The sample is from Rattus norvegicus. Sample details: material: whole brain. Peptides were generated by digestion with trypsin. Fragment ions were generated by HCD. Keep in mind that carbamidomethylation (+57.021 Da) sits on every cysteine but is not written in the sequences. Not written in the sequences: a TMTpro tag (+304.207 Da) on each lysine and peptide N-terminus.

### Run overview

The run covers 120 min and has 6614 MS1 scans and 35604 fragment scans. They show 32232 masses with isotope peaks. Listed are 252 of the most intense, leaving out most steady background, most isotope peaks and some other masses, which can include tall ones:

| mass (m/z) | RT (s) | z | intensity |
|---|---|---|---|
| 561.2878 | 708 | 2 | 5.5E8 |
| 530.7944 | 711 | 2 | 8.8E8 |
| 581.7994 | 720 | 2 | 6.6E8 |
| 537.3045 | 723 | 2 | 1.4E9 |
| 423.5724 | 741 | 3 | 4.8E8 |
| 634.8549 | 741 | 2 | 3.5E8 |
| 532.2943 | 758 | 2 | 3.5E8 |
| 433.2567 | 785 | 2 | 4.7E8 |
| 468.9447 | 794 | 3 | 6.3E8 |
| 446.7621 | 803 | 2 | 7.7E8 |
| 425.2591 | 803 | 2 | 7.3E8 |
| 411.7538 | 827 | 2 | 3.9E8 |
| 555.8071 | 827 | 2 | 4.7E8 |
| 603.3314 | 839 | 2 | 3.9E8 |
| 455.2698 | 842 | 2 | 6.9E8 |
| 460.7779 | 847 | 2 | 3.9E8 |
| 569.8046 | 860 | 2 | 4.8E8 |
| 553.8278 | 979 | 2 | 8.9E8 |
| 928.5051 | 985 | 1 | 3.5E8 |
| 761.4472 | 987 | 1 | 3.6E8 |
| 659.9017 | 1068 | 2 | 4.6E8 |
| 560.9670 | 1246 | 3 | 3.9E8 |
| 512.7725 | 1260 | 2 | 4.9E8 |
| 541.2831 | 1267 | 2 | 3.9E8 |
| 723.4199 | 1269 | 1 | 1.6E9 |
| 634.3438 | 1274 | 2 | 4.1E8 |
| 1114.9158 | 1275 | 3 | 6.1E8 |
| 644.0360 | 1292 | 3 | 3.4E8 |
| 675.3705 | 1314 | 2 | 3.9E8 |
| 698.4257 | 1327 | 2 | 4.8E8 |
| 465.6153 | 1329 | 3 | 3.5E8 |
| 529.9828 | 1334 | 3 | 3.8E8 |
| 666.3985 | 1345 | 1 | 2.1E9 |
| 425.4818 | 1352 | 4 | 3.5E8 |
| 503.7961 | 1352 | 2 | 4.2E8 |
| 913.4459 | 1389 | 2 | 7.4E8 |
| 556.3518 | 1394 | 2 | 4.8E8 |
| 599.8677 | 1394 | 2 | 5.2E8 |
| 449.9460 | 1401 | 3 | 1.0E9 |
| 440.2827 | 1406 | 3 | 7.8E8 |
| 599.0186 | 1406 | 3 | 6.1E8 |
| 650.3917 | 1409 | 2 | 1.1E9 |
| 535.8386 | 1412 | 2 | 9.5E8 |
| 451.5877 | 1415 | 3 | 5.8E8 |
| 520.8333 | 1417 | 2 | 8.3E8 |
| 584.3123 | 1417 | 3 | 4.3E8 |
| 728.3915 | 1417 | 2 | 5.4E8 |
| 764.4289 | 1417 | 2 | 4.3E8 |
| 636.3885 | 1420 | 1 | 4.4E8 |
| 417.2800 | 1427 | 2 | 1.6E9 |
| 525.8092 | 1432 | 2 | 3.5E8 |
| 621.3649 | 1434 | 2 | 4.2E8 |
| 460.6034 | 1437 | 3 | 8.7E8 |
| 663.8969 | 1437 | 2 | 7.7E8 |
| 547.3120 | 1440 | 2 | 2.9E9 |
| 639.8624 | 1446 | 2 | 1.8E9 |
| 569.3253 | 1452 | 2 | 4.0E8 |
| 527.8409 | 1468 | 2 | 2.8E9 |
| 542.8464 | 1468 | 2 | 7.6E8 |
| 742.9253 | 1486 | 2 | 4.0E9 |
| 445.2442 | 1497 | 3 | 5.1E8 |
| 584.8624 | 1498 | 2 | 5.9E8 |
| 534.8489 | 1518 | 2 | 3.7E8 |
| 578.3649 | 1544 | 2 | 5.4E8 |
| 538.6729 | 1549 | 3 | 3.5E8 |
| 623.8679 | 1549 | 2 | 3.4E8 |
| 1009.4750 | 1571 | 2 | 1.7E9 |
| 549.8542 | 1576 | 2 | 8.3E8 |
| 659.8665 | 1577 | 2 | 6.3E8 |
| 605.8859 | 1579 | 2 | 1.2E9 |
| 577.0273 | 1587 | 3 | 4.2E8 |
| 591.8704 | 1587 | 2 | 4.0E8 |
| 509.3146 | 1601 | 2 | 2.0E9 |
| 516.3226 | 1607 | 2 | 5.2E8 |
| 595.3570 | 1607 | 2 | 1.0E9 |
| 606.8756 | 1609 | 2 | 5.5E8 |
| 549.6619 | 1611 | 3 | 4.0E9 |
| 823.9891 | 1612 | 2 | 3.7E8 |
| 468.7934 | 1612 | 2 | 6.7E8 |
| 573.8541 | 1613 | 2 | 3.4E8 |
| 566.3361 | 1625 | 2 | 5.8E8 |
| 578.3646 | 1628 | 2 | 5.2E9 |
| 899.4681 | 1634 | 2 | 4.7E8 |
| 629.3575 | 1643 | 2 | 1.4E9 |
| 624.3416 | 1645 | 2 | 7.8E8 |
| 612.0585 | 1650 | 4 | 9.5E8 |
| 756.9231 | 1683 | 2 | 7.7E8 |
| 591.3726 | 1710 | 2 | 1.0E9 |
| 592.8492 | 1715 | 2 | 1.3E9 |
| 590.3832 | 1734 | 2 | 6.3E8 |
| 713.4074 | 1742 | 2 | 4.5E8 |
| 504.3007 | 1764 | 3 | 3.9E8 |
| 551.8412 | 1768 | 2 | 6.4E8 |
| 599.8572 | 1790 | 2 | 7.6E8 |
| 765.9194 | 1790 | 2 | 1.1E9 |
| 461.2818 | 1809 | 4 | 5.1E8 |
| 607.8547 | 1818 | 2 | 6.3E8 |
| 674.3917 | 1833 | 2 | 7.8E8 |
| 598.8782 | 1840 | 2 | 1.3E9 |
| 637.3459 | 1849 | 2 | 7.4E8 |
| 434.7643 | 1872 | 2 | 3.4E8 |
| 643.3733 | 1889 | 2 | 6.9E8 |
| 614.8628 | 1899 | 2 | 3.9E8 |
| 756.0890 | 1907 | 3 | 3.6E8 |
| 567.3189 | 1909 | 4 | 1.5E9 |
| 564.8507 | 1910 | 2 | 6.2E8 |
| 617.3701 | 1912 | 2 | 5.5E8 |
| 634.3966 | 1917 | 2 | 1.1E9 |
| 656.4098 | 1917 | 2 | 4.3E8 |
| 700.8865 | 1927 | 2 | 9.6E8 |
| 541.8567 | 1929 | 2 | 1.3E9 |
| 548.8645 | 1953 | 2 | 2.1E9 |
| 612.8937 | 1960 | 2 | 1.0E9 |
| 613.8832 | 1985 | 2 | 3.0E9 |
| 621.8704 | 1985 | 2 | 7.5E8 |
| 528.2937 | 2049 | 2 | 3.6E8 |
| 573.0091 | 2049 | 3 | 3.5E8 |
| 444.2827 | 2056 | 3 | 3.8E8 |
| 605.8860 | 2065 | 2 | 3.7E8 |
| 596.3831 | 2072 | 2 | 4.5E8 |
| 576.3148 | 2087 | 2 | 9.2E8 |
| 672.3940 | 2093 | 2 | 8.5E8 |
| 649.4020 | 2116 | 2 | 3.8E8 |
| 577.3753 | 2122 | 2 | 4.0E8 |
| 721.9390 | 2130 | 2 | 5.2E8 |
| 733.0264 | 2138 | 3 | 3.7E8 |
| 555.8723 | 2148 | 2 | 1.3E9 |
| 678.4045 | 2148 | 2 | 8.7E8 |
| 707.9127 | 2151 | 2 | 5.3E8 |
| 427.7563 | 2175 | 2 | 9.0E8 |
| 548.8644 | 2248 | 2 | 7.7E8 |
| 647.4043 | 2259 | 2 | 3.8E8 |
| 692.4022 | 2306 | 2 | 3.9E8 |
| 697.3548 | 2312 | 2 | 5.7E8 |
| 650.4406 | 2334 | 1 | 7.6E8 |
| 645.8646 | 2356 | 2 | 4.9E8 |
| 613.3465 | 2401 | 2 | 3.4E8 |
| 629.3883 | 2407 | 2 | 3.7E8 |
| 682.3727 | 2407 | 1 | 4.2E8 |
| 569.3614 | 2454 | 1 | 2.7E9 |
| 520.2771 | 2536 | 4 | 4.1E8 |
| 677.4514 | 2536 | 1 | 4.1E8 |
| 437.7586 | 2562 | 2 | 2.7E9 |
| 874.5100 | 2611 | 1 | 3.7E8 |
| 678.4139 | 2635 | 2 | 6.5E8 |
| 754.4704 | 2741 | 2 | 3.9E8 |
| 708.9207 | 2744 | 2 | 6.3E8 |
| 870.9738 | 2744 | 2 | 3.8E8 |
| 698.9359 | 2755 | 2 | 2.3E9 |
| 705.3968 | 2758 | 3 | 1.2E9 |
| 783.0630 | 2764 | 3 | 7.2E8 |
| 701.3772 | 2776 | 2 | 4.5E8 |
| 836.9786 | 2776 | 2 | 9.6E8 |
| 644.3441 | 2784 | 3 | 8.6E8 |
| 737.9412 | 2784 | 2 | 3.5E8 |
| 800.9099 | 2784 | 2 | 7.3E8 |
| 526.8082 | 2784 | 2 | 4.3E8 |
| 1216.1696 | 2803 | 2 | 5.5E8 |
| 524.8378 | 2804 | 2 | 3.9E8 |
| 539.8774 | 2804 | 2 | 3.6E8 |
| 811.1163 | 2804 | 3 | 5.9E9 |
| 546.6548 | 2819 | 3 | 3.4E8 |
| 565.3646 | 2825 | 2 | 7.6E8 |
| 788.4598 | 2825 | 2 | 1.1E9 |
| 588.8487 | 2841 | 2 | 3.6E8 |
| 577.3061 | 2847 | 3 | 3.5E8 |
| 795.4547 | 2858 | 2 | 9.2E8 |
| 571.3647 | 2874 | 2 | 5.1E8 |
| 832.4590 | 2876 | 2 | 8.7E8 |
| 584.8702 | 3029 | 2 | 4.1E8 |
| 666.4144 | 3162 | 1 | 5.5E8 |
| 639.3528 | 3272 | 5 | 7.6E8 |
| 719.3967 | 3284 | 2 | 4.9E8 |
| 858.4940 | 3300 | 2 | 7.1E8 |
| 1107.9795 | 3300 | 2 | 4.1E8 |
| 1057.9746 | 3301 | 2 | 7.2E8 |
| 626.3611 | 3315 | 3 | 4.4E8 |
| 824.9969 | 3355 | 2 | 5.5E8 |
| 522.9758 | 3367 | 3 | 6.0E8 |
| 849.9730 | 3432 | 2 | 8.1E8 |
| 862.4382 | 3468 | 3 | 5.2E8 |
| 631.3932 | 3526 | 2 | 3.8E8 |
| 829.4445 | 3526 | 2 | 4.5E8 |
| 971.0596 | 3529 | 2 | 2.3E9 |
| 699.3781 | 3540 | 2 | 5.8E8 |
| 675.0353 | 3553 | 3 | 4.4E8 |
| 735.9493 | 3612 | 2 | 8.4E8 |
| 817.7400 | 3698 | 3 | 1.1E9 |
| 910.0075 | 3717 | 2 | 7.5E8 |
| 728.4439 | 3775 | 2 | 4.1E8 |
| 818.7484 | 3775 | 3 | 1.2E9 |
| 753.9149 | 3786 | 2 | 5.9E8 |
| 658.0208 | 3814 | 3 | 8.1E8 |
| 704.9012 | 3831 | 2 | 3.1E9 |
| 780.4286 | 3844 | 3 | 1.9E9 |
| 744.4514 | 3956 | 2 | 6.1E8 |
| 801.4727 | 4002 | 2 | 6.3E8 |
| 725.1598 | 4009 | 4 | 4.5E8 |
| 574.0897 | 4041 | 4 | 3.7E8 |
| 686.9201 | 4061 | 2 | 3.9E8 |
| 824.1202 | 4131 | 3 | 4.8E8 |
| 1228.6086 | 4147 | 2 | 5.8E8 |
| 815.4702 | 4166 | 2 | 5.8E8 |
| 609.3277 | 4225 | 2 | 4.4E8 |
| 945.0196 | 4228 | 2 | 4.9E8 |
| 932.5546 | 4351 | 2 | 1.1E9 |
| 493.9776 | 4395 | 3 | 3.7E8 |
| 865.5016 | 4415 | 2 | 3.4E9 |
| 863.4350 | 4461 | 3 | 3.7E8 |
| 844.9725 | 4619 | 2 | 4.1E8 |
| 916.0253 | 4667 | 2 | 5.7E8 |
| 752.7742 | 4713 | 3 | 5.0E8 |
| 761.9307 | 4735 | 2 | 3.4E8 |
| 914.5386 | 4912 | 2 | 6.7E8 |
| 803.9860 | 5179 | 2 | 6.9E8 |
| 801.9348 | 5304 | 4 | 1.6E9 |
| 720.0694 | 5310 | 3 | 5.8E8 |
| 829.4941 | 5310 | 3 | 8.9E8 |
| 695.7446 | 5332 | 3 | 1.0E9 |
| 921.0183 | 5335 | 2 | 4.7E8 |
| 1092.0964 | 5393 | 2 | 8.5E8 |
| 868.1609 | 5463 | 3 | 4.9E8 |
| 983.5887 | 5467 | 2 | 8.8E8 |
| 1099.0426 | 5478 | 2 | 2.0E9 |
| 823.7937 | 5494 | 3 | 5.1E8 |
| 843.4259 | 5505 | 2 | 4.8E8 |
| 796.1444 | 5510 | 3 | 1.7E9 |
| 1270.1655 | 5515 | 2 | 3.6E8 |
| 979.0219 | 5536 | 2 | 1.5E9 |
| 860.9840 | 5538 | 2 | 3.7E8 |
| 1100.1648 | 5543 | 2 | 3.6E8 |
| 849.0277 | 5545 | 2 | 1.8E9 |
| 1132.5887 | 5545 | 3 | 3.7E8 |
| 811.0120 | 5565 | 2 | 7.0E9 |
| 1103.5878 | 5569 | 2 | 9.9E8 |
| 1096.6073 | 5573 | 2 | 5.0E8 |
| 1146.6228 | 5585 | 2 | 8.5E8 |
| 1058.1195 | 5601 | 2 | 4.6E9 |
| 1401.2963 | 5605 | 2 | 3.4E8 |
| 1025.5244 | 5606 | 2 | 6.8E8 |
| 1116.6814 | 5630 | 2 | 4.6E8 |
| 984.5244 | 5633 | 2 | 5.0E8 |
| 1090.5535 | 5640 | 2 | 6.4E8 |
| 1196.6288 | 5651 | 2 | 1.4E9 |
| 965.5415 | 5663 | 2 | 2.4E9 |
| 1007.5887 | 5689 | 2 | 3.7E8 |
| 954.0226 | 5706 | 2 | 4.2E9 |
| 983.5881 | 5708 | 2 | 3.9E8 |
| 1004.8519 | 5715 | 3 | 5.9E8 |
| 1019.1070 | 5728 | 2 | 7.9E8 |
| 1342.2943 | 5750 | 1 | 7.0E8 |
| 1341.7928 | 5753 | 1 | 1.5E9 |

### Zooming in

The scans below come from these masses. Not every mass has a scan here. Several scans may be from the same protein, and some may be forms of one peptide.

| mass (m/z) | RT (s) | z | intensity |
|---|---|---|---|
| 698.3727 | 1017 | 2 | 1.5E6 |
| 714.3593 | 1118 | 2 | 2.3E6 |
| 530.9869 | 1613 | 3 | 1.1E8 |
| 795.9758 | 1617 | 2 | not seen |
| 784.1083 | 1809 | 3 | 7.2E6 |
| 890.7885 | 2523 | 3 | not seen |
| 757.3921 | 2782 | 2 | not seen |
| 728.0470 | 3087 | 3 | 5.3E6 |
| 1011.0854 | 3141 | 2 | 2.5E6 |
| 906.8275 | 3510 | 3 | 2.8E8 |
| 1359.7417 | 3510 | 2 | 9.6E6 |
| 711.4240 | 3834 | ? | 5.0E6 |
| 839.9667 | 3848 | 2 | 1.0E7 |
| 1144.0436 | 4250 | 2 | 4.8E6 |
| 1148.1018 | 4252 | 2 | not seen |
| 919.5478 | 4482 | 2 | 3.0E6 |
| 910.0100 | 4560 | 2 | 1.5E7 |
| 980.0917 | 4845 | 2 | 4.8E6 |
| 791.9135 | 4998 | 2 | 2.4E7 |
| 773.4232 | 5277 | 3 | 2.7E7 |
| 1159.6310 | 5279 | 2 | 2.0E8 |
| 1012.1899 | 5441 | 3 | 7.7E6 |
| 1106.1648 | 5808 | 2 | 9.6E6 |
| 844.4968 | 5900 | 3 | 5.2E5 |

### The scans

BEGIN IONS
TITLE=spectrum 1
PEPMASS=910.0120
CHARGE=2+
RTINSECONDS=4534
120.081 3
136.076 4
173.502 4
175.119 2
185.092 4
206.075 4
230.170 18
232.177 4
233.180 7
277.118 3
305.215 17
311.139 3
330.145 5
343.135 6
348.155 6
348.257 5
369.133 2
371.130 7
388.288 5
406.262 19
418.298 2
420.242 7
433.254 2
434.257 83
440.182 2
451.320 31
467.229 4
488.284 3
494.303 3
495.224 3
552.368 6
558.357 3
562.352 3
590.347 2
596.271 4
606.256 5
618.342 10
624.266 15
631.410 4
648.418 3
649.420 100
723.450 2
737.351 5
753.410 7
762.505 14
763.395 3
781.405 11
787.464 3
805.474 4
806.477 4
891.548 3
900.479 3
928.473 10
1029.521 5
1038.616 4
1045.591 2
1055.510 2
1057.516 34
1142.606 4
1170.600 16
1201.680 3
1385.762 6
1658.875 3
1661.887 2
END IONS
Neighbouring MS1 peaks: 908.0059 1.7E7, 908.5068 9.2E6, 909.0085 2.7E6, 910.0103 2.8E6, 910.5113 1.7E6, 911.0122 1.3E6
Peptide call: EPSYFEIPTK
Match probability: 0.99
Source protein: Centrosomal protein 170B (Cep170b, D4A1G8)
Fragment ions:
649.42 → y3
434.26 → b1
1057.52 → b6
451.32 → y1
406.26 → a1
305.22 → whole tag
1170.60 → b7
624.27 → PSYFE internal
762.51 → y4
781.41 → b4
928.47 → b5
618.34 → b3
753.41 → a4
552.37 → y2
1385.76 → y9
348.16 → PSY internal
330.15 → PSY-H2O internal
737.35 → PSYFEI internal
1029.52 → a6
1038.62 → y6
136.08 → immonium Y
1142.61 → a7
631.41 → y3-H2O
185.09 → PS internal
900.48 → a5
495.22 → PSYF internal
120.08 → immonium F
311.14 → YF internal
891.55 → y5
763.40 → b4-H2O
277.12 → FE internal
1201.68 → y7
440.18 → YFE internal
590.35 → a3

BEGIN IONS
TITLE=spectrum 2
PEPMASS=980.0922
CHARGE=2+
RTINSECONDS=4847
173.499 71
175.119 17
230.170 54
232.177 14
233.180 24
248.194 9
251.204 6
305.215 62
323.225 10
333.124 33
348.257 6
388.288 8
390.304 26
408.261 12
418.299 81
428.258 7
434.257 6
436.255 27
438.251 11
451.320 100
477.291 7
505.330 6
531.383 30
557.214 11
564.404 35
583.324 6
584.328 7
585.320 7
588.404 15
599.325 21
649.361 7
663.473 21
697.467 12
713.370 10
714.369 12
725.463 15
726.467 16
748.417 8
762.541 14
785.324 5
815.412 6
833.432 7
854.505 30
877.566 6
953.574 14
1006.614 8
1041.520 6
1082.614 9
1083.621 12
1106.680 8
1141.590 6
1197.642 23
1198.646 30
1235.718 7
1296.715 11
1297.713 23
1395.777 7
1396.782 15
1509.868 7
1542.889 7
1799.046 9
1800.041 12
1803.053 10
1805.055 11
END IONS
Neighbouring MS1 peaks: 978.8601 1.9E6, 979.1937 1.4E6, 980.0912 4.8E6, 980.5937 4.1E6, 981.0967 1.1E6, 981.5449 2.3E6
Peptide call: LLGHEVEDVVIK
Match probability: 0.99
Source protein: Regulator of nonsense transcripts 1 (Upf1, A0A0U1RS25)
Fragment ions:
451.32 → y1
418.30 → b1
305.22 → whole tag
564.40 → y2
854.51 → b5
1198.65 → b8 M+1
531.38 → b2
390.30 → a1
1197.64 → b8
599.33 → b8²⁺
663.47 → y3
725.46 → b4
588.40 → b3
762.54 → y4
953.57 → b6
697.47 → a4
1083.62 → b7 M+1
1296.72 → b9
1082.61 → b7
1006.61 → y6
1395.78 → b10
477.29 → b6²⁺
877.57 → y5

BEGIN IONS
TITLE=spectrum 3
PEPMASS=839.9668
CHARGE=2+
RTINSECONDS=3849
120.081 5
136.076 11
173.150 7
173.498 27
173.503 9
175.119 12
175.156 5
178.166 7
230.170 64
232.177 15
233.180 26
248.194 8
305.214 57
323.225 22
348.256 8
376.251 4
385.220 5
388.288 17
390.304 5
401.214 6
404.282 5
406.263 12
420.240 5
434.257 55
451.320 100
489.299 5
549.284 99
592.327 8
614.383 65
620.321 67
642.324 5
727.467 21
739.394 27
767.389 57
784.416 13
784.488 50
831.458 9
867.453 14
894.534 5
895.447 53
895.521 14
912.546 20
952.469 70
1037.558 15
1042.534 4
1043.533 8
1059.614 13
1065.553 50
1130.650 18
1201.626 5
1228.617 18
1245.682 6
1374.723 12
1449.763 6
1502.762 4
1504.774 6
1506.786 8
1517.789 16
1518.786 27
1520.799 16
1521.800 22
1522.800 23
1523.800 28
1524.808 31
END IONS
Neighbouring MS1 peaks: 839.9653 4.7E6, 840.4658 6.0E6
Peptide call: EDAFQGLYK
Match probability: 0.99
Source protein: Leucine-rich repeat transmembrane neuronal protein 2 (Lrrtm2, D4A7P2)
Fragment ions:
451.32 → y1
549.28 → b2
952.47 → b6
620.32 → b3
614.38 → y2
767.39 → b4
305.21 → whole tag
434.26 → b1
895.45 → b5
1065.55 → b7
784.49 → y4
739.39 → a4
727.47 → y3
912.55 → y5
1130.65 → y7
1228.62 → b8
1037.56 → a7
867.45 → a5
895.52 → y5-NH3
1059.61 → y6
406.26 → a1
136.08 → immonium Y
831.46 → parent-NH3²⁺
592.33 → a3
1245.68 → y8
120.08 → immonium F

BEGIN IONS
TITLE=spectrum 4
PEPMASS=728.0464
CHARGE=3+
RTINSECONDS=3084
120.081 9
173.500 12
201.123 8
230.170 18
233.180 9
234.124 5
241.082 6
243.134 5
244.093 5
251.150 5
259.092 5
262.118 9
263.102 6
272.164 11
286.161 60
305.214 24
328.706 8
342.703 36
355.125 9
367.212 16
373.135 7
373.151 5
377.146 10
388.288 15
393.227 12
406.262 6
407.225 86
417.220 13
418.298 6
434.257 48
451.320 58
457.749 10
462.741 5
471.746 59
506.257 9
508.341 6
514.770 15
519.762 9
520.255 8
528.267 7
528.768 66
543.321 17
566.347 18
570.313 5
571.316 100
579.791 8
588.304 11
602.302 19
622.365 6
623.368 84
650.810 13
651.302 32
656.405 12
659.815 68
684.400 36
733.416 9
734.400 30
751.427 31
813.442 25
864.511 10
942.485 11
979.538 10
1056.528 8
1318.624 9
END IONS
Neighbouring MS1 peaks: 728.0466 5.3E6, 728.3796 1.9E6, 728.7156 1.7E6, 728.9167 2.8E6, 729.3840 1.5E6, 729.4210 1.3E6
Peptide call: EHLEENFDIQGDK
Match probability: 0.99
Source protein: Pleckstrin and Sec7 domain containing 3 (Psd3, A0A8I5Y8H6)
Fragment ions:
571.32 → b2
407.23 → b4²⁺
623.37 → y3
659.82 → b8²⁺
528.77 → b6²⁺
286.16 → b2²⁺
471.75 → b5²⁺
451.32 → y1
434.26 → b1
342.70 → b3²⁺
684.40 → b3
651.30 → b8-NH3²⁺
751.43 → y4
734.40 → y4-NH3
813.44 → b4
305.21 → whole tag
602.30 → b7²⁺
566.35 → y2
543.32 → a2
367.21 → y4-H2O²⁺
650.81 → b8-H2O²⁺
656.41 → a3
942.49 → b5
864.51 → y5
979.54 → y6
377.15 → NFD internal
733.42 → y4-H2O
1318.62 → b8
262.12 → NF internal
355.13 → EEN-H2O internal
519.76 → b6-H2O²⁺
120.08 → immonium F
1056.53 → b6
520.26 → b6-NH3²⁺
373.14 → EEN internal
406.26 → a1
241.08 → EE-H2O internal
263.10 → FD internal
462.74 → b5-H2O²⁺
251.15 → HL internal
244.09 → EN internal
243.13 → LE internal
259.09 → EE internal
234.12 → NF-CO internal

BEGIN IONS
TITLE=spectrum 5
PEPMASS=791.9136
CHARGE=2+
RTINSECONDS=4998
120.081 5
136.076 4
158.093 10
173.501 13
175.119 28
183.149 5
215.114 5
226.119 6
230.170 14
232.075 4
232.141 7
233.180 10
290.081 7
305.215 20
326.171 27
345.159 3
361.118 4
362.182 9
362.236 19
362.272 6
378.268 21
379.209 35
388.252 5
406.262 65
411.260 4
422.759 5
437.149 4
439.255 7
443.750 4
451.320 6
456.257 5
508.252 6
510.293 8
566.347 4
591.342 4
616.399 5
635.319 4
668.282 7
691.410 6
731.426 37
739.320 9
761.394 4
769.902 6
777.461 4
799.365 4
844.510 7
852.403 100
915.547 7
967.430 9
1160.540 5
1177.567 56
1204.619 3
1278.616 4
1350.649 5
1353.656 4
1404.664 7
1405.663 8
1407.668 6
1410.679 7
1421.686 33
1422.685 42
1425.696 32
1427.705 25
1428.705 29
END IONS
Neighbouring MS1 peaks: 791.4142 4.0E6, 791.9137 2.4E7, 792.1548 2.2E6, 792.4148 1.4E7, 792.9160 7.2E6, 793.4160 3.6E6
Peptide call: TPLDLACEFGR
Match probability: 0.99
Source protein: Caskin-1 (Caskin1, Q8VHK2)
Fragment ions:
852.40 → y7
406.26 → b1
1177.57 → y10
731.43 → b4
379.21 → y3
175.12 → y1
326.17 → PLD internal
378.27 → a1
305.22 → whole tag
158.09 → y1-NH3
967.43 → y8
739.32 → y6
362.18 → y3-NH3
510.29 → PLDLA internal
915.55 → b6
439.26 → PLDL internal
844.51 → b5
290.08 → CE internal
668.28 → y5
232.14 → y2
508.25 → y4
616.40 → b3
1160.54 → y10-NH3
215.11 → y2-NH3
120.08 → immonium F
361.12 → ACE internal
437.15 → CEF internal
232.08 → AC internal
345.16 → LAC internal
1204.62 → b8

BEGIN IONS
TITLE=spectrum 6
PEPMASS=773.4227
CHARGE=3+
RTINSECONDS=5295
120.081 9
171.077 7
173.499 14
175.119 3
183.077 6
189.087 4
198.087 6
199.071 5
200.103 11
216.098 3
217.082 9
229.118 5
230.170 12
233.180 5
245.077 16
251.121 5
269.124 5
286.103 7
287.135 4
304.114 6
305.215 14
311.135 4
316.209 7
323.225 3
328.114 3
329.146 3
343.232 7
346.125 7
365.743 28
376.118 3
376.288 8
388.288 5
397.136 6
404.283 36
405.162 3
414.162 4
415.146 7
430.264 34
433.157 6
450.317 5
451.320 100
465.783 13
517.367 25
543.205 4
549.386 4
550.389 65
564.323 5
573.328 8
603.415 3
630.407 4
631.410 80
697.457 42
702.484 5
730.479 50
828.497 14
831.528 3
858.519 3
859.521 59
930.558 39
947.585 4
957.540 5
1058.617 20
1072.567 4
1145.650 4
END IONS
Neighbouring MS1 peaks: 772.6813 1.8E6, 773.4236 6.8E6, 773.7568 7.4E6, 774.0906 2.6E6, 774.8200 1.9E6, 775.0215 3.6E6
Peptide call: VLNVEAQSTDEMFVK
Match probability: 0.99
Source protein: Leukocyte surface antigen CD47 (Cd47, P97829)
Fragment ions:
451.32 → y1
631.41 → b3
550.39 → y2
859.52 → b5
730.48 → b4
697.46 → y3
930.56 → b6
404.28 → b1
517.37 → b2
1058.62 → b7
245.08 → DE internal
305.22 → whole tag
828.50 → y4
200.10 → AQ internal
217.08 → TD internal
120.08 → immonium F
376.29 → a1
346.13 → TDE internal
171.08 → ST-H2O internal
286.10 → STD-H2O internal
198.09 → QS-H2O internal
433.16 → STDE internal
304.11 → STD internal
702.48 → a4
199.07 → TD-H2O internal
229.12 → VE internal
269.12 → AQS-H2O internal
957.54 → y5
1072.57 → y6
1145.65 → b8
311.14 → EAQ-H2O internal
287.14 → AQS internal
189.09 → ST internal
216.10 → QS internal
831.53 → a5
376.12 → DEM internal
603.42 → a3
328.11 → TDE-H2O internal
329.15 → EAQ internal

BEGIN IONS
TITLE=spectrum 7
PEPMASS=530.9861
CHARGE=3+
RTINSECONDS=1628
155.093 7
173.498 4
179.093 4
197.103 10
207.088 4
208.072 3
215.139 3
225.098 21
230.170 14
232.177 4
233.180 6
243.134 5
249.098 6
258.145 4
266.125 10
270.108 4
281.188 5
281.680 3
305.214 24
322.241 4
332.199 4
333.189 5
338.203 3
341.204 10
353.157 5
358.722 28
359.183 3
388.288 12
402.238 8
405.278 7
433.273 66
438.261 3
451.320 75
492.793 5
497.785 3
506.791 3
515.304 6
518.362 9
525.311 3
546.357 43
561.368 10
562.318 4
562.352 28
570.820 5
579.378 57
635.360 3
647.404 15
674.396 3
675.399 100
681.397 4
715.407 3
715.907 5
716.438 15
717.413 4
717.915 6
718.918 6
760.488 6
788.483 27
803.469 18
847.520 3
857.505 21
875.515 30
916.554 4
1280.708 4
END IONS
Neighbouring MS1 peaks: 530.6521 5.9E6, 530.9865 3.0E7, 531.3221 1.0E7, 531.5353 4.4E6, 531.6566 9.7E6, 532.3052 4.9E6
Peptide call: QLEISHQK
Match probability: 0.99
Source protein: Alpha-2-macroglobulin receptor-associated protein (Lrpap1, Q99068)
Fragment ions:
675.40 → b3
451.32 → y1
433.27 → b1
579.38 → y2
546.36 → b2
875.52 → b5
358.72 → y3²⁺
562.35 → y2-NH3
788.48 → b4
305.21 → whole tag
225.10 → SH internal
857.51 → b5-H2O
803.47 → y4
647.40 → a3
716.44 → y3
266.13 → HQ internal
197.10 → SH-CO internal
561.37 → y2-H2O
518.36 → a2
402.24 → y4²⁺
405.28 → a1
760.49 → a4
243.13 → LE internal
570.82 → b7²⁺
353.16 → SHQ internal
916.55 → y5
207.09 → SH-H2O internal
847.52 → a5
497.79 → b6-H2O²⁺
506.79 → b6²⁺
281.68 → y2-NH3²⁺
525.31 → parent-NH3³⁺
215.14 → LE-CO internal

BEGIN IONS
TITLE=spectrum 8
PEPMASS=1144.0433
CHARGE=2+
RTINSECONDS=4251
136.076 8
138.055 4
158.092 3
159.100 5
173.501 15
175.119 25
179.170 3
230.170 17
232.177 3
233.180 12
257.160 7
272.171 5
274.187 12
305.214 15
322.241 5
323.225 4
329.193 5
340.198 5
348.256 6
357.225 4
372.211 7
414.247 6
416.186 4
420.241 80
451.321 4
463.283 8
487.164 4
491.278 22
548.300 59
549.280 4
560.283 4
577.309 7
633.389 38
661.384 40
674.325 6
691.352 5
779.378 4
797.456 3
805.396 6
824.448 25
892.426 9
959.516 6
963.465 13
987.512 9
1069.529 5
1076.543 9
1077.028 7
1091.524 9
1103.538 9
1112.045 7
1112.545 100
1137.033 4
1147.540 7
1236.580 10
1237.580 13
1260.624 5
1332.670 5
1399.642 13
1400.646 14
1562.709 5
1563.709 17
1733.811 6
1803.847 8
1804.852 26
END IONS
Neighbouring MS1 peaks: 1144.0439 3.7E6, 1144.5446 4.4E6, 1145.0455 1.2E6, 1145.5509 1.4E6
Peptide call: DAGIYYCLASNNYGM(+15.99)VR
Match probability: 0.99
Source protein: Contactin-1 (Cntn1, Q63198)
Fragment ions:
420.24 → b1
548.30 → b3
661.38 → b4
633.39 → a4
175.12 → y1
824.45 → b5
491.28 → b2
305.21 → whole tag
1400.65 → y12-CH4SO M+1
963.47 → y9-CH4SO
1399.64 → y12-CH4SO
1237.58 → y11-CH4SO M+1
274.19 → y2
1236.58 → y11-CH4SO
1076.54 → y10-CH4SO
987.51 → b6
892.43 → y8-CH4SO
136.08 → immonium Y
463.28 → a2
1803.85 → y16-CH4SO
1147.54 → b7
577.31 → y5-CH4SO
257.16 → y2-NH3
1112.05 → parent-CH4SO²⁺
959.52 → a6
414.25 → y4-CH4SO
805.40 → y7-CH4SO
1562.71 → y13-CH4SO
1260.62 → b8
691.35 → y6-CH4SO
357.23 → y3-CH4SO
487.16 → YYC internal
158.09 → y1-NH3

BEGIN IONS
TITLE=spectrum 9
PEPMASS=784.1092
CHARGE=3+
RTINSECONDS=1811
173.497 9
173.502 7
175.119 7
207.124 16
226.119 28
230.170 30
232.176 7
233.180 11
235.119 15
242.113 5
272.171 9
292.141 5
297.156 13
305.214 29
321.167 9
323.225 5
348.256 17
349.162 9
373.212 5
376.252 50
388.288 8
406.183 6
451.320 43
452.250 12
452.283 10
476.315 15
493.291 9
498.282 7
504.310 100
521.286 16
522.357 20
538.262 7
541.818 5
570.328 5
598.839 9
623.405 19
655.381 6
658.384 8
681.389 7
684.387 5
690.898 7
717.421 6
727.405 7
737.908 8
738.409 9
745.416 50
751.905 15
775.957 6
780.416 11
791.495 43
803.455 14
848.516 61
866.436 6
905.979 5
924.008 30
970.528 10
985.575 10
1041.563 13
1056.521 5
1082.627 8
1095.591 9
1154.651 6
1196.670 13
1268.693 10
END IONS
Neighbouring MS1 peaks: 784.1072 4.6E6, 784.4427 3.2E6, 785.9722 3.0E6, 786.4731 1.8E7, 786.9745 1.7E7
Peptide call: AQPGSPQALGGPHGPATAK
Match probability: 0.99
Source protein: Caskin-1 (Caskin1, Q8VHK2)
Fragment ions:
504.31 → b2
848.52 → y6
376.25 → b1
745.42 → b5
791.50 → y5
451.32 → y1
924.01 → y17²⁺
305.21 → whole tag
226.12 → QP internal
522.36 → y2
623.41 → y3
348.26 → a1
207.12 → PH-CO internal
751.91 → b13²⁺
235.12 → PH internal
476.32 → a2
803.46 → y14²⁺
297.16 → PQA internal
1196.67 → y10
1041.56 → b8
780.42 → b14²⁺
1268.69 → b11
970.53 → b7
985.58 → y7
493.29 → y7²⁺
598.84 → y10²⁺
349.16 → GGPH internal
1082.63 → y8
658.38 → b4
727.41 → b5-H2O
538.26 → PGSPQA internal
690.90 → y12²⁺
717.42 → a5
1154.65 → b9
655.38 → y11²⁺
570.33 → y9²⁺
541.82 → y8²⁺
905.98 → b17-H2O²⁺
292.14 → GPH internal
242.11 → PGS internal

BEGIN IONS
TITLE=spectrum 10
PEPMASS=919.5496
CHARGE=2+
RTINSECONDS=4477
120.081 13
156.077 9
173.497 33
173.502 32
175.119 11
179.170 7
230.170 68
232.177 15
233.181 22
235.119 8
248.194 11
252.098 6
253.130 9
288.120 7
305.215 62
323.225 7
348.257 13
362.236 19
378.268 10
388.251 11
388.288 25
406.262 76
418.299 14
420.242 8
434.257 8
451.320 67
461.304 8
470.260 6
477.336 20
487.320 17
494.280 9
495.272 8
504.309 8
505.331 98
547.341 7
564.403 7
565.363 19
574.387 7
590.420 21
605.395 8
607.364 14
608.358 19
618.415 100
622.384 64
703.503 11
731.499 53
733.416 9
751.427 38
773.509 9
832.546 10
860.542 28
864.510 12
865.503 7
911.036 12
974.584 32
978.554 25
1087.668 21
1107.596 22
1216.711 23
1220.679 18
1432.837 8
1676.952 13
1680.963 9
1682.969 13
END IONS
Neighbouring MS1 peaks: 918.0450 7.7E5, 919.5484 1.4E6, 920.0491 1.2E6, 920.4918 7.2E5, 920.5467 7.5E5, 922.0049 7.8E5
Peptide call: TVIIENLEGNK
Match probability: 0.99
Source protein: PH domain leucine-rich repeat-containing protein phosphatase 2 (Phlpp2, D4A254)
Fragment ions:
618.42 → b3
505.33 → b2
406.26 → b1
451.32 → y1
622.38 → y3
305.22 → whole tag
731.50 → b4
751.43 → y4
974.58 → b6
860.54 → b5
978.55 → y6
1216.71 → b8
1107.60 → y7
590.42 → a3
1087.67 → b7
477.34 → a2
565.36 → y2
1220.68 → y8
487.32 → b2-H2O
864.51 → y5
911.04 → parent-NH3²⁺
703.50 → a4
378.27 → a1
832.55 → a5
733.42 → y4-H2O
1432.84 → y10
470.26 → IIEN internal

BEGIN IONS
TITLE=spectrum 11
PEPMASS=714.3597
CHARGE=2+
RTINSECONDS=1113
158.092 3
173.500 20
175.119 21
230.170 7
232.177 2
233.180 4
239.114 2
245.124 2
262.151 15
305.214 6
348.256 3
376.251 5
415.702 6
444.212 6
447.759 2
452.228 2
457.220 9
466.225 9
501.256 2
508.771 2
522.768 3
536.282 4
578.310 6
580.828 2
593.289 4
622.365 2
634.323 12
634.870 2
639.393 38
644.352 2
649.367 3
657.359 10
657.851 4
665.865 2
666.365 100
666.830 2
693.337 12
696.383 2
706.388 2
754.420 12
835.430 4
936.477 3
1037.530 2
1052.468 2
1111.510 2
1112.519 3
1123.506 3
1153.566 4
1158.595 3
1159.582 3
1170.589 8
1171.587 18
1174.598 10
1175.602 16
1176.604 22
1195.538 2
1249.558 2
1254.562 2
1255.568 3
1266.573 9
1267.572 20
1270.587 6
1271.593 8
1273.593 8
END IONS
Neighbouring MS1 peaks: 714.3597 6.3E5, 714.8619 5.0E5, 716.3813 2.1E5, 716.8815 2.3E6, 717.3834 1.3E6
Peptide call: ACIGETTESR
Match probability: 0.90
Source protein: Complement component C7 (C7, A0ABK0M8W6)
Fragment ions:
175.12 → y1
262.15 → y2
305.21 → whole tag
376.25 → b1
536.28 → b2
593.29 → y5
835.43 → b5
158.09 → y1-NH3
936.48 → b6
348.26 → a1
649.37 → b3
706.39 → b4
1037.53 → b7
1052.47 → y9
245.12 → y2-NH3

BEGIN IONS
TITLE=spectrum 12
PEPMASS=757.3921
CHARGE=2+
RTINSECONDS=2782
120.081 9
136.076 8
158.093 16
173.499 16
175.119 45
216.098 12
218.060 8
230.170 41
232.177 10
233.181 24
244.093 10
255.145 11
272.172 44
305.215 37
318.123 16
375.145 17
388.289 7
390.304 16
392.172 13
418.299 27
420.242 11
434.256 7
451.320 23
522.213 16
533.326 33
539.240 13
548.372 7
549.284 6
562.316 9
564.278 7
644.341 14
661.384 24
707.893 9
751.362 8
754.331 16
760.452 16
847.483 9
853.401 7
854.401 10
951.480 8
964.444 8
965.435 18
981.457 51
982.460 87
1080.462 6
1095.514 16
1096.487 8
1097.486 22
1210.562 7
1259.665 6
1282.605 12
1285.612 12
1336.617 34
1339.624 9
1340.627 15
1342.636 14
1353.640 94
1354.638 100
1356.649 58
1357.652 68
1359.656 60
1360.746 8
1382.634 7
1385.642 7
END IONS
Peptide call: LDQVSQFGCR
Match probability: 0.99
Source protein: Protein O-GlcNAcase (Oga, Q8VIJ5)
Fragment ions:
981.46 → y8
175.12 → y1
305.22 → whole tag
533.33 → b2
418.30 → b1
661.38 → b3
375.15 → y3-NH3
754.33 → y6
522.21 → y4-NH3
318.12 → y2-NH3
158.09 → y1-NH3
760.45 → b4
390.30 → a1
539.24 → y4
392.17 → y3
120.08 → immonium F
847.48 → b5
1096.49 → y9
853.40 → y7

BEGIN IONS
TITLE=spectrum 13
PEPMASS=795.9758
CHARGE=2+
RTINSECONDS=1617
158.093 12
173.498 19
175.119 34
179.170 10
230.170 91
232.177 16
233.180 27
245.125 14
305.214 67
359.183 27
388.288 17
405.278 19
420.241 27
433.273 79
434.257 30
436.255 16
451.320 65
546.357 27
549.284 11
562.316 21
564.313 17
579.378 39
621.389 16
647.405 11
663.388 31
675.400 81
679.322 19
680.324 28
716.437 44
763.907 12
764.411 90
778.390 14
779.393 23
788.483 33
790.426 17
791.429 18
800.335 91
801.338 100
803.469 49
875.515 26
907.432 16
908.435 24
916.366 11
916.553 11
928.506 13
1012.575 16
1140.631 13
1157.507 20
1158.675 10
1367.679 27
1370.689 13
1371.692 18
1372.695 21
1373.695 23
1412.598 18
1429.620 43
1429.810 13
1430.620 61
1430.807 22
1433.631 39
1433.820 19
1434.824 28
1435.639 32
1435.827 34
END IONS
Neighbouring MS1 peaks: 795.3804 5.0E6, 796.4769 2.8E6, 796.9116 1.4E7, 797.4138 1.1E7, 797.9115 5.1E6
The same neutral mass as scan 7, in a different charge state and at about the same time. Recurring here: scan 7's b3, b4, b5, y1, y2, y3, y4 and y5.
Peptide call: QLEISHQK
Match probability: 0.99
Source protein: Alpha-2-macroglobulin receptor-associated protein (Lrpap1, Q99068)
Fragment ions:
675.40 → b3
433.27 → b1
305.21 → whole tag
451.32 → y1
803.47 → y4
716.44 → y3
579.38 → y2
788.48 → b4
546.36 → b2
875.52 → b5
405.28 → a1
1012.58 → b6
1140.63 → b7
916.55 → y5
647.41 → a3
1158.68 → y7

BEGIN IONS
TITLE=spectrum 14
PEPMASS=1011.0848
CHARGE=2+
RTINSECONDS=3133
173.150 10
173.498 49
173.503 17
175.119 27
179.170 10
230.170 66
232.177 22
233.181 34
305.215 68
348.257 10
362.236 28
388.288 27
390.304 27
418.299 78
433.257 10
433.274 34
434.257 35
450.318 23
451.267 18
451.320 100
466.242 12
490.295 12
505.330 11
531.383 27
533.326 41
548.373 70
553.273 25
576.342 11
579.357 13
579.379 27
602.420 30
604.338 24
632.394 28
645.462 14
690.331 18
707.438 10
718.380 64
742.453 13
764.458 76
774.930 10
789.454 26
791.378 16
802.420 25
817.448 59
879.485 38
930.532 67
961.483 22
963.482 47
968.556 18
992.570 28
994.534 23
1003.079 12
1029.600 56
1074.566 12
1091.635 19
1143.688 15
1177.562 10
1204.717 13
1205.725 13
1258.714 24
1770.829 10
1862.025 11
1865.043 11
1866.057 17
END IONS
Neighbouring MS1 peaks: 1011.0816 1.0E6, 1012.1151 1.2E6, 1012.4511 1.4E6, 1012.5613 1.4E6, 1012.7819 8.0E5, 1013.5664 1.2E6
Peptide call: GAGNNVLVIDGQQK
Match probability: 0.99
Source protein: Zinc finger MYM-type containing 2 (Zmym2, A0ABK0L8Q0)
Fragment ions:
451.32 → y1
764.46 → y4
305.22 → whole tag
930.53 → b7
718.38 → b5
817.45 → b6
1029.60 → b8
879.49 → y5
433.27 → b2
362.24 → b1
992.57 → y6
579.38 → y2
789.45 → a6
604.34 → b4
1091.64 → y7
1205.73 → y8 M+1
1204.72 → y8
490.30 → b3
576.34 → a4
707.44 → y3

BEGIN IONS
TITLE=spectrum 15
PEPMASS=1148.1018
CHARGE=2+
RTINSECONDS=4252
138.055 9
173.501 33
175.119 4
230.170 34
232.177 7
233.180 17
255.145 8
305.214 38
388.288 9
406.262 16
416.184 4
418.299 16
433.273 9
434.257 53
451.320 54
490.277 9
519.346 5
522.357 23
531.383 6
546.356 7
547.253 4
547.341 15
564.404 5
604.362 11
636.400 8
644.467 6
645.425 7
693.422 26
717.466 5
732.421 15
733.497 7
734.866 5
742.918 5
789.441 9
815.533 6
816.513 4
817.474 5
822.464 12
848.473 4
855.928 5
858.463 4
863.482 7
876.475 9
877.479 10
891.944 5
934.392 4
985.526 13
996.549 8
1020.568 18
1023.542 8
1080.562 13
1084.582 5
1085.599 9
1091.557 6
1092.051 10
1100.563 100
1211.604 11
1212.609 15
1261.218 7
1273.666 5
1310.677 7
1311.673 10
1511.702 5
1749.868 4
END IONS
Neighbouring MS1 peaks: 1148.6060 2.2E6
Peptide call: ELGQGSFGMVYEGNAK
Match probability: 0.99
Source protein: Insulin receptor (Insr, P15127)
Fragment ions:
451.32 → y1
434.26 → b1
305.21 → whole tag
693.42 → y4
522.36 → y2
406.26 → a1
1212.61 → b9 M+1
732.42 → b4
547.34 → b2
985.53 → y6
1080.56 → b8
822.46 → y5
1211.60 → b9
604.36 → b3
1311.67 → b10 M+1
877.48 → b6 M+1
876.48 → b6
789.44 → b5
636.40 → y3
1023.54 → b7
1310.68 → b10
519.35 → a2
858.46 → b6-H2O

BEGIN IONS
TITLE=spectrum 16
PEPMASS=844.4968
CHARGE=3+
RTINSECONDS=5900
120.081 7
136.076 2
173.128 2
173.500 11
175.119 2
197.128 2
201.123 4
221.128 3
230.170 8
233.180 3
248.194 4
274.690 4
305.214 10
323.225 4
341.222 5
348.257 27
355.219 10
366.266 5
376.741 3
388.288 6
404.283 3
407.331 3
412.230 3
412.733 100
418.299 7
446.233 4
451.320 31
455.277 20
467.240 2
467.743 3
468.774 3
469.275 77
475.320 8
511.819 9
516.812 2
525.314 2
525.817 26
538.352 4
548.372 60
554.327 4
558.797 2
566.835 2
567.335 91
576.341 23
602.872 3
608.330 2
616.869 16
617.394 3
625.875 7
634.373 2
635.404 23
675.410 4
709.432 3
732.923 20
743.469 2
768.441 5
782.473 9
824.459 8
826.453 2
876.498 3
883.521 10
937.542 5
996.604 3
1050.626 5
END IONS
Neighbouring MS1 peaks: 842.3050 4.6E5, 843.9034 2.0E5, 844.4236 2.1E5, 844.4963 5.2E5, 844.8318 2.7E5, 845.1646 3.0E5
Peptide call: LGPHDLITVVDAITFSPK
Match probability: 0.99
Source protein: NBAS subunit of NRZ tethering complex (Nbas, F1M0U5)
Fragment ions:
412.73 → b5²⁺
567.34 → b8-H2O²⁺
469.28 → b6²⁺
548.37 → y2
451.32 → y1
525.82 → b7²⁺
576.34 → b8²⁺
635.40 → y3
732.92 → b11²⁺
616.87 → b9-H2O²⁺
883.52 → y5
305.21 → whole tag
355.22 → b4²⁺
782.47 → y4
475.32 → b2
824.46 → b5
120.08 → immonium F
418.30 → b1
625.88 → b9²⁺
768.44 → b12²⁺
1050.63 → b7
937.54 → b6
274.69 → y2²⁺
201.12 → TV internal
675.41 → b10²⁺
617.39 → y3-H2O
996.60 → y6
709.43 → b4
525.31 → y7-H2O²⁺
173.13 → TV-CO internal
516.81 → b7-H2O²⁺

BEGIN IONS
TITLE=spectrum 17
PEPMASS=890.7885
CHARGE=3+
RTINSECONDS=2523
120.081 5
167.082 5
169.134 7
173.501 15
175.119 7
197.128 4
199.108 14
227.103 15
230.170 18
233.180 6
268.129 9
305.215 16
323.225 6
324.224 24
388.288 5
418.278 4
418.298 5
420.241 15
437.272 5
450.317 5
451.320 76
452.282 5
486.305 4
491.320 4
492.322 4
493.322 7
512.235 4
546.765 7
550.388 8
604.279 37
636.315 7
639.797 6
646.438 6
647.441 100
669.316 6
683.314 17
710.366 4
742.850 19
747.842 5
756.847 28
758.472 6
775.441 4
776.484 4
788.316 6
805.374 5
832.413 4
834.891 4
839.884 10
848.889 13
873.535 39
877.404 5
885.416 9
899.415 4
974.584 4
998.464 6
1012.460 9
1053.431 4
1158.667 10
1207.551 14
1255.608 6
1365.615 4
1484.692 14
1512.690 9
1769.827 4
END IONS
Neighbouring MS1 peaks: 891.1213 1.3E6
Peptide call: DSEGRNEDASFPSTPEPVK
Match probability: 0.99
Source protein: Reticulon-4 (Rtn4, Q9JK11)
Fragment ions:
647.44 → y3
451.32 → y1
873.54 → y5
604.28 → b8²⁺
756.85 → b11²⁺
324.22 → y3²⁺
683.31 → b10²⁺
305.22 → whole tag
420.24 → b1
227.10 → PE internal
199.11 → TP internal
1484.69 → a11
1207.55 → b8
848.89 → b13²⁺
839.88 → b13-H2O²⁺
1158.67 → y8
1512.69 → b11
1012.46 → b16²⁺
550.39 → y2
636.32 → b3
169.13 → PV-CO internal
546.77 → b7²⁺
758.47 → y4-H2O
639.80 → b9²⁺
437.27 → y5²⁺
120.08 → immonium F
747.84 → b11-H2O²⁺
805.37 → b12²⁺
899.42 → b14²⁺
197.13 → PV internal
832.41 → b5-NH3
1365.62 → b10
512.24 → PSTPE internal
974.58 → y6
776.48 → y4

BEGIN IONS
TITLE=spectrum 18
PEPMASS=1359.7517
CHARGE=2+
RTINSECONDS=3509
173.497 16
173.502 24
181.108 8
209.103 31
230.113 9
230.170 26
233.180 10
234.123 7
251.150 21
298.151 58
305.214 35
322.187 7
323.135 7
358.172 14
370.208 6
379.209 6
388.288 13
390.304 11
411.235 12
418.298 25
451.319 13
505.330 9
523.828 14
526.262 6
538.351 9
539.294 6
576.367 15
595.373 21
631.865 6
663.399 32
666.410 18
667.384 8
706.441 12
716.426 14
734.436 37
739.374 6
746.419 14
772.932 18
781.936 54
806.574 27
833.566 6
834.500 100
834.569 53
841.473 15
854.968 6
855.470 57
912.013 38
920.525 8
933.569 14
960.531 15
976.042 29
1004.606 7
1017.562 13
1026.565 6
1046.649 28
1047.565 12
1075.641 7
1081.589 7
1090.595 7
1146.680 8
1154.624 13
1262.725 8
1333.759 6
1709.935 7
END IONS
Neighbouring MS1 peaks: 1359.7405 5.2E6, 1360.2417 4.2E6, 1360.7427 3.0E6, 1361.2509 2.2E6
Peptide call: LSASAPESPAGGSGVAAAVPAAGSK
Match probability: 0.99
Source protein: Inner nuclear membrane protein Man1 (Lemd3, A0A8I6GK62)
Fragment ions:
834.50 → y6
734.44 → b5
305.21 → whole tag
663.40 → b4
418.30 → b1
595.37 → y3
666.41 → y4
576.37 → b3
960.53 → b7
716.43 → b5-H2O
933.57 → y7
451.32 → y1
706.44 → a5
1047.57 → b8
390.30 → a1
230.11 → ASA internal
538.35 → y2
505.33 → b2
1146.68 → y10
1004.61 → y8
1075.64 → y9

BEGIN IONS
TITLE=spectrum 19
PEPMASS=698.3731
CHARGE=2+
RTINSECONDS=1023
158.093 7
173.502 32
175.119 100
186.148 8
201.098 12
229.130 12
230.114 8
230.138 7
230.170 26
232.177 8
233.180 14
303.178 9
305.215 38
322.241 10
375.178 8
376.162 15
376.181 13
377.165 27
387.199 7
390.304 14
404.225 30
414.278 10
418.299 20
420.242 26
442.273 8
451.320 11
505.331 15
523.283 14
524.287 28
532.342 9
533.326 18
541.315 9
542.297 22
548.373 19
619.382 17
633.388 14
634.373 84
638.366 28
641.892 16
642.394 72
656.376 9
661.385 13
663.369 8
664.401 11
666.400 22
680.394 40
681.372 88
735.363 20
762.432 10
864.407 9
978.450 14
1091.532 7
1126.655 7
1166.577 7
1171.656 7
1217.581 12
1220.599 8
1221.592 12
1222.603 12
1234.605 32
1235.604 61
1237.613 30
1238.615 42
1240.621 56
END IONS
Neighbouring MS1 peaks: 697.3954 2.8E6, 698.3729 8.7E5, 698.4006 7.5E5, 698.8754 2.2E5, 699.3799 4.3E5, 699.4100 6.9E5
Peptide call: LNETTETQR
Match probability: 0.99
Source protein: Somatostatin receptor type 2 (Sstr2, P30680)
Fragment ions:
175.12 → y1
305.22 → whole tag
404.23 → y3
735.36 → y6
418.30 → b1
978.45 → y8
390.30 → a1
633.39 → a3
661.39 → b3
762.43 → b4
532.34 → b2
303.18 → y2
864.41 → y7
387.20 → y3-NH3
158.09 → y1-NH3

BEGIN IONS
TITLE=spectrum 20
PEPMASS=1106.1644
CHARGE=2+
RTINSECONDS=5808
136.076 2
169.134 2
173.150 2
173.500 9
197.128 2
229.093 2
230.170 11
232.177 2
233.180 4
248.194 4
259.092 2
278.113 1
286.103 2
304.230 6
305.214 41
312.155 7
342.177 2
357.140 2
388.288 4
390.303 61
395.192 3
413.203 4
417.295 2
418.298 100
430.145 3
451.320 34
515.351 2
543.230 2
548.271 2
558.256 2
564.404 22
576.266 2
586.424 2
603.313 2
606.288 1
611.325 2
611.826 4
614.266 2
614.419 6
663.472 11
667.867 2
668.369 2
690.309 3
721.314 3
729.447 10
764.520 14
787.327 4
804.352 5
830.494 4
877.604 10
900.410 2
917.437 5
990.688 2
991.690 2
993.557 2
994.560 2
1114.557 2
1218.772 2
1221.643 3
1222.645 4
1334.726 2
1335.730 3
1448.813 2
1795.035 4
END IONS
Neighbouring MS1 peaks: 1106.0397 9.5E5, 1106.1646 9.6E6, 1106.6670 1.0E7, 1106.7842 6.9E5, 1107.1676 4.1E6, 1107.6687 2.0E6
Peptide call: IPVDTYNNILTVLK
Match probability: 0.99
Source protein: Vacuolar protein sorting-associated protein 35 (Vps35, A0A8I6AI89)
Fragment ions:
418.30 → b1
390.30 → a1
305.21 → whole tag
451.32 → y1
564.40 → y2
764.52 → y4
663.47 → y3
877.60 → y5
729.45 → b4
312.16 → PVD internal
614.42 → b3
830.49 → b5
413.20 → PVDT internal
1222.65 → b8 M+1
1221.64 → b8
690.31 → PVDTYN internal
136.08 → immonium Y
576.27 → PVDTY internal
169.13 → PV-CO internal
515.35 → b2
229.09 → NN internal
994.56 → b6 M+1
342.18 → NNI internal
197.13 → PV internal
991.69 → y6 M+1
990.69 → y6
993.56 → b6
1218.77 → y8
586.42 → a3
1334.73 → b9
278.11 → YN internal

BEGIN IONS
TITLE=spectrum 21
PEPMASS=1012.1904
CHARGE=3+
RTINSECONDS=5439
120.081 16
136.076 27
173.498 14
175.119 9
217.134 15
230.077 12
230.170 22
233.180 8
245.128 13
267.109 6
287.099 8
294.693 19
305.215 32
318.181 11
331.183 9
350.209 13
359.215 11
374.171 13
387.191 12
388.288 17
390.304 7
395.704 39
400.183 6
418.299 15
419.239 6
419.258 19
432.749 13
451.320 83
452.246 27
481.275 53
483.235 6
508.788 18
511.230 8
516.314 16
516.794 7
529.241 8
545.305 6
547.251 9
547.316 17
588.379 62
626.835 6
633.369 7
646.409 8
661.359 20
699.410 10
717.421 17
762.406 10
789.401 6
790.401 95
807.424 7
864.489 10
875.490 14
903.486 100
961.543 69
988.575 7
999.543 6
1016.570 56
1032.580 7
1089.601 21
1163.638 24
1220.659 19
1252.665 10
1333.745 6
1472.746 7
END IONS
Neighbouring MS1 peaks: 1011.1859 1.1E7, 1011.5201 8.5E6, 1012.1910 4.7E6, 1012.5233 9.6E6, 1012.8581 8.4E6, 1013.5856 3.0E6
Peptide call: NQNEIIFGLNDGYYGAPFEHK
Match probability: 0.99
Source protein: Similar to UV radiation resistance associated, isoform CRA_d (Uvrag, A6I6F4)
Fragment ions:
903.49 → b5
790.40 → b4
451.32 → y1
961.54 → y5
588.38 → y2
1016.57 → b6
481.28 → y5²⁺
305.22 → whole tag
136.08 → immonium Y
1163.64 → b7
1089.60 → y7
661.36 → b3
419.26 → b1
1220.66 → b8
294.69 → y2²⁺
717.42 → y3
547.32 → b2
120.08 → immonium F
217.13 → PF-CO internal
875.49 → a5
350.21 → y3-H2O²⁺
432.75 → y4²⁺
374.17 → PFE internal
245.13 → PF internal
230.08 → ND internal
318.18 → IFG internal
359.22 → y3²⁺
762.41 → a4
864.49 → y4
699.41 → y3-H2O
1252.67 → y8
287.10 → NDG internal
511.23 → PFEH internal
516.79 → y6²⁺
633.37 → a3
1032.58 → y6
988.58 → a6
1472.75 → y10
999.54 → b6-NH3
400.18 → GLND internal
626.84 → y8²⁺
545.31 → y7²⁺
267.11 → EH internal
1333.75 → b9

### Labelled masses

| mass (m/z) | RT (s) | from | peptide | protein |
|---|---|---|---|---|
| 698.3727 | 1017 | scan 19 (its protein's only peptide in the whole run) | LNETTETQR | Sstr2 (rests on one peptide) |
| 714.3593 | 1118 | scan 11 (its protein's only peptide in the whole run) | ACIGETTESR | Complement component C7 (A0ABK0M8W6) (rests on one peptide) |
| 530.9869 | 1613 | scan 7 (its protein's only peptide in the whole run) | QLEISHQK | Lrpap1 (rests on one peptide) |
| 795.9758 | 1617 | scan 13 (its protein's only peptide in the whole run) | QLEISHQK | Lrpap1 (rests on one peptide) |
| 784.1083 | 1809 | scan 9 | AQPGSPQALGGPHGPATAK | Caskin1 |
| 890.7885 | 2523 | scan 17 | DSEGRNEDASFPSTPEPVK | Rtn4 |
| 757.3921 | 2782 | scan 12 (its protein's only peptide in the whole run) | LDQVSQFGCR | Oga (rests on one peptide) |
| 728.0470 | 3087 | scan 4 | EHLEENFDIQGDK | Psd3 |
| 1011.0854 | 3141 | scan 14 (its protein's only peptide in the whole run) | GAGNNVLVIDGQQK | Zmym2 (rests on one peptide) |
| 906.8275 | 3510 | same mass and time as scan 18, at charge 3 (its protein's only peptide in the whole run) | LSASAPESPAGGSGVAAAVPAAGSK | Lemd3 (rests on one peptide) |
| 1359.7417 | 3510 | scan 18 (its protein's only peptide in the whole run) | LSASAPESPAGGSGVAAAVPAAGSK | Lemd3 (rests on one peptide) |
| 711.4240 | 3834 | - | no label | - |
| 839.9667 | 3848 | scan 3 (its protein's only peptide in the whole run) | EDAFQGLYK | Lrrtm2 (rests on one peptide) |
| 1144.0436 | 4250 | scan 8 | DAGIYYCLASNNYGM(+15.99)VR | Cntn1 |
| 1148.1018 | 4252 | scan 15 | ELGQGSFGMVYEGNAK | Insr |
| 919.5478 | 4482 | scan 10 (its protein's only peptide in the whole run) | TVIIENLEGNK | Phlpp2 (rests on one peptide) |
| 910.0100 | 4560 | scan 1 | EPSYFEIPTK | Cep170b |
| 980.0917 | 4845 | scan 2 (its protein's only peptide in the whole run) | LLGHEVEDVVIK | Upf1 (rests on one peptide) |
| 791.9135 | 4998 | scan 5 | TPLDLACEFGR | Caskin1 |
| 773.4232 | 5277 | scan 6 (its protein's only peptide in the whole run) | VLNVEAQSTDEMFVK | Cd47 (rests on one peptide) |
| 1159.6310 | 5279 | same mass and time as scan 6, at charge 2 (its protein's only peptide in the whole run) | VLNVEAQSTDEMFVK | Cd47 (rests on one peptide) |
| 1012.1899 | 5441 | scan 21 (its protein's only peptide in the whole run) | NQNEIIFGLNDGYYGAPFEHK | Uvrag (rests on one peptide) |
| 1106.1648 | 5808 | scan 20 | IPVDTYNNILTVLK | Vps35 |
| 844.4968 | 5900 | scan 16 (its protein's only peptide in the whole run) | LGPHDLITVVDAITFSPK | Nbas (rests on one peptide) |

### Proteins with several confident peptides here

- Scans 5 and 9: 2 peptides of Caskin-1 (Caskin1, Q8VHK2). These scans cover residues 150-160 and 786-804 of its 1430 residues.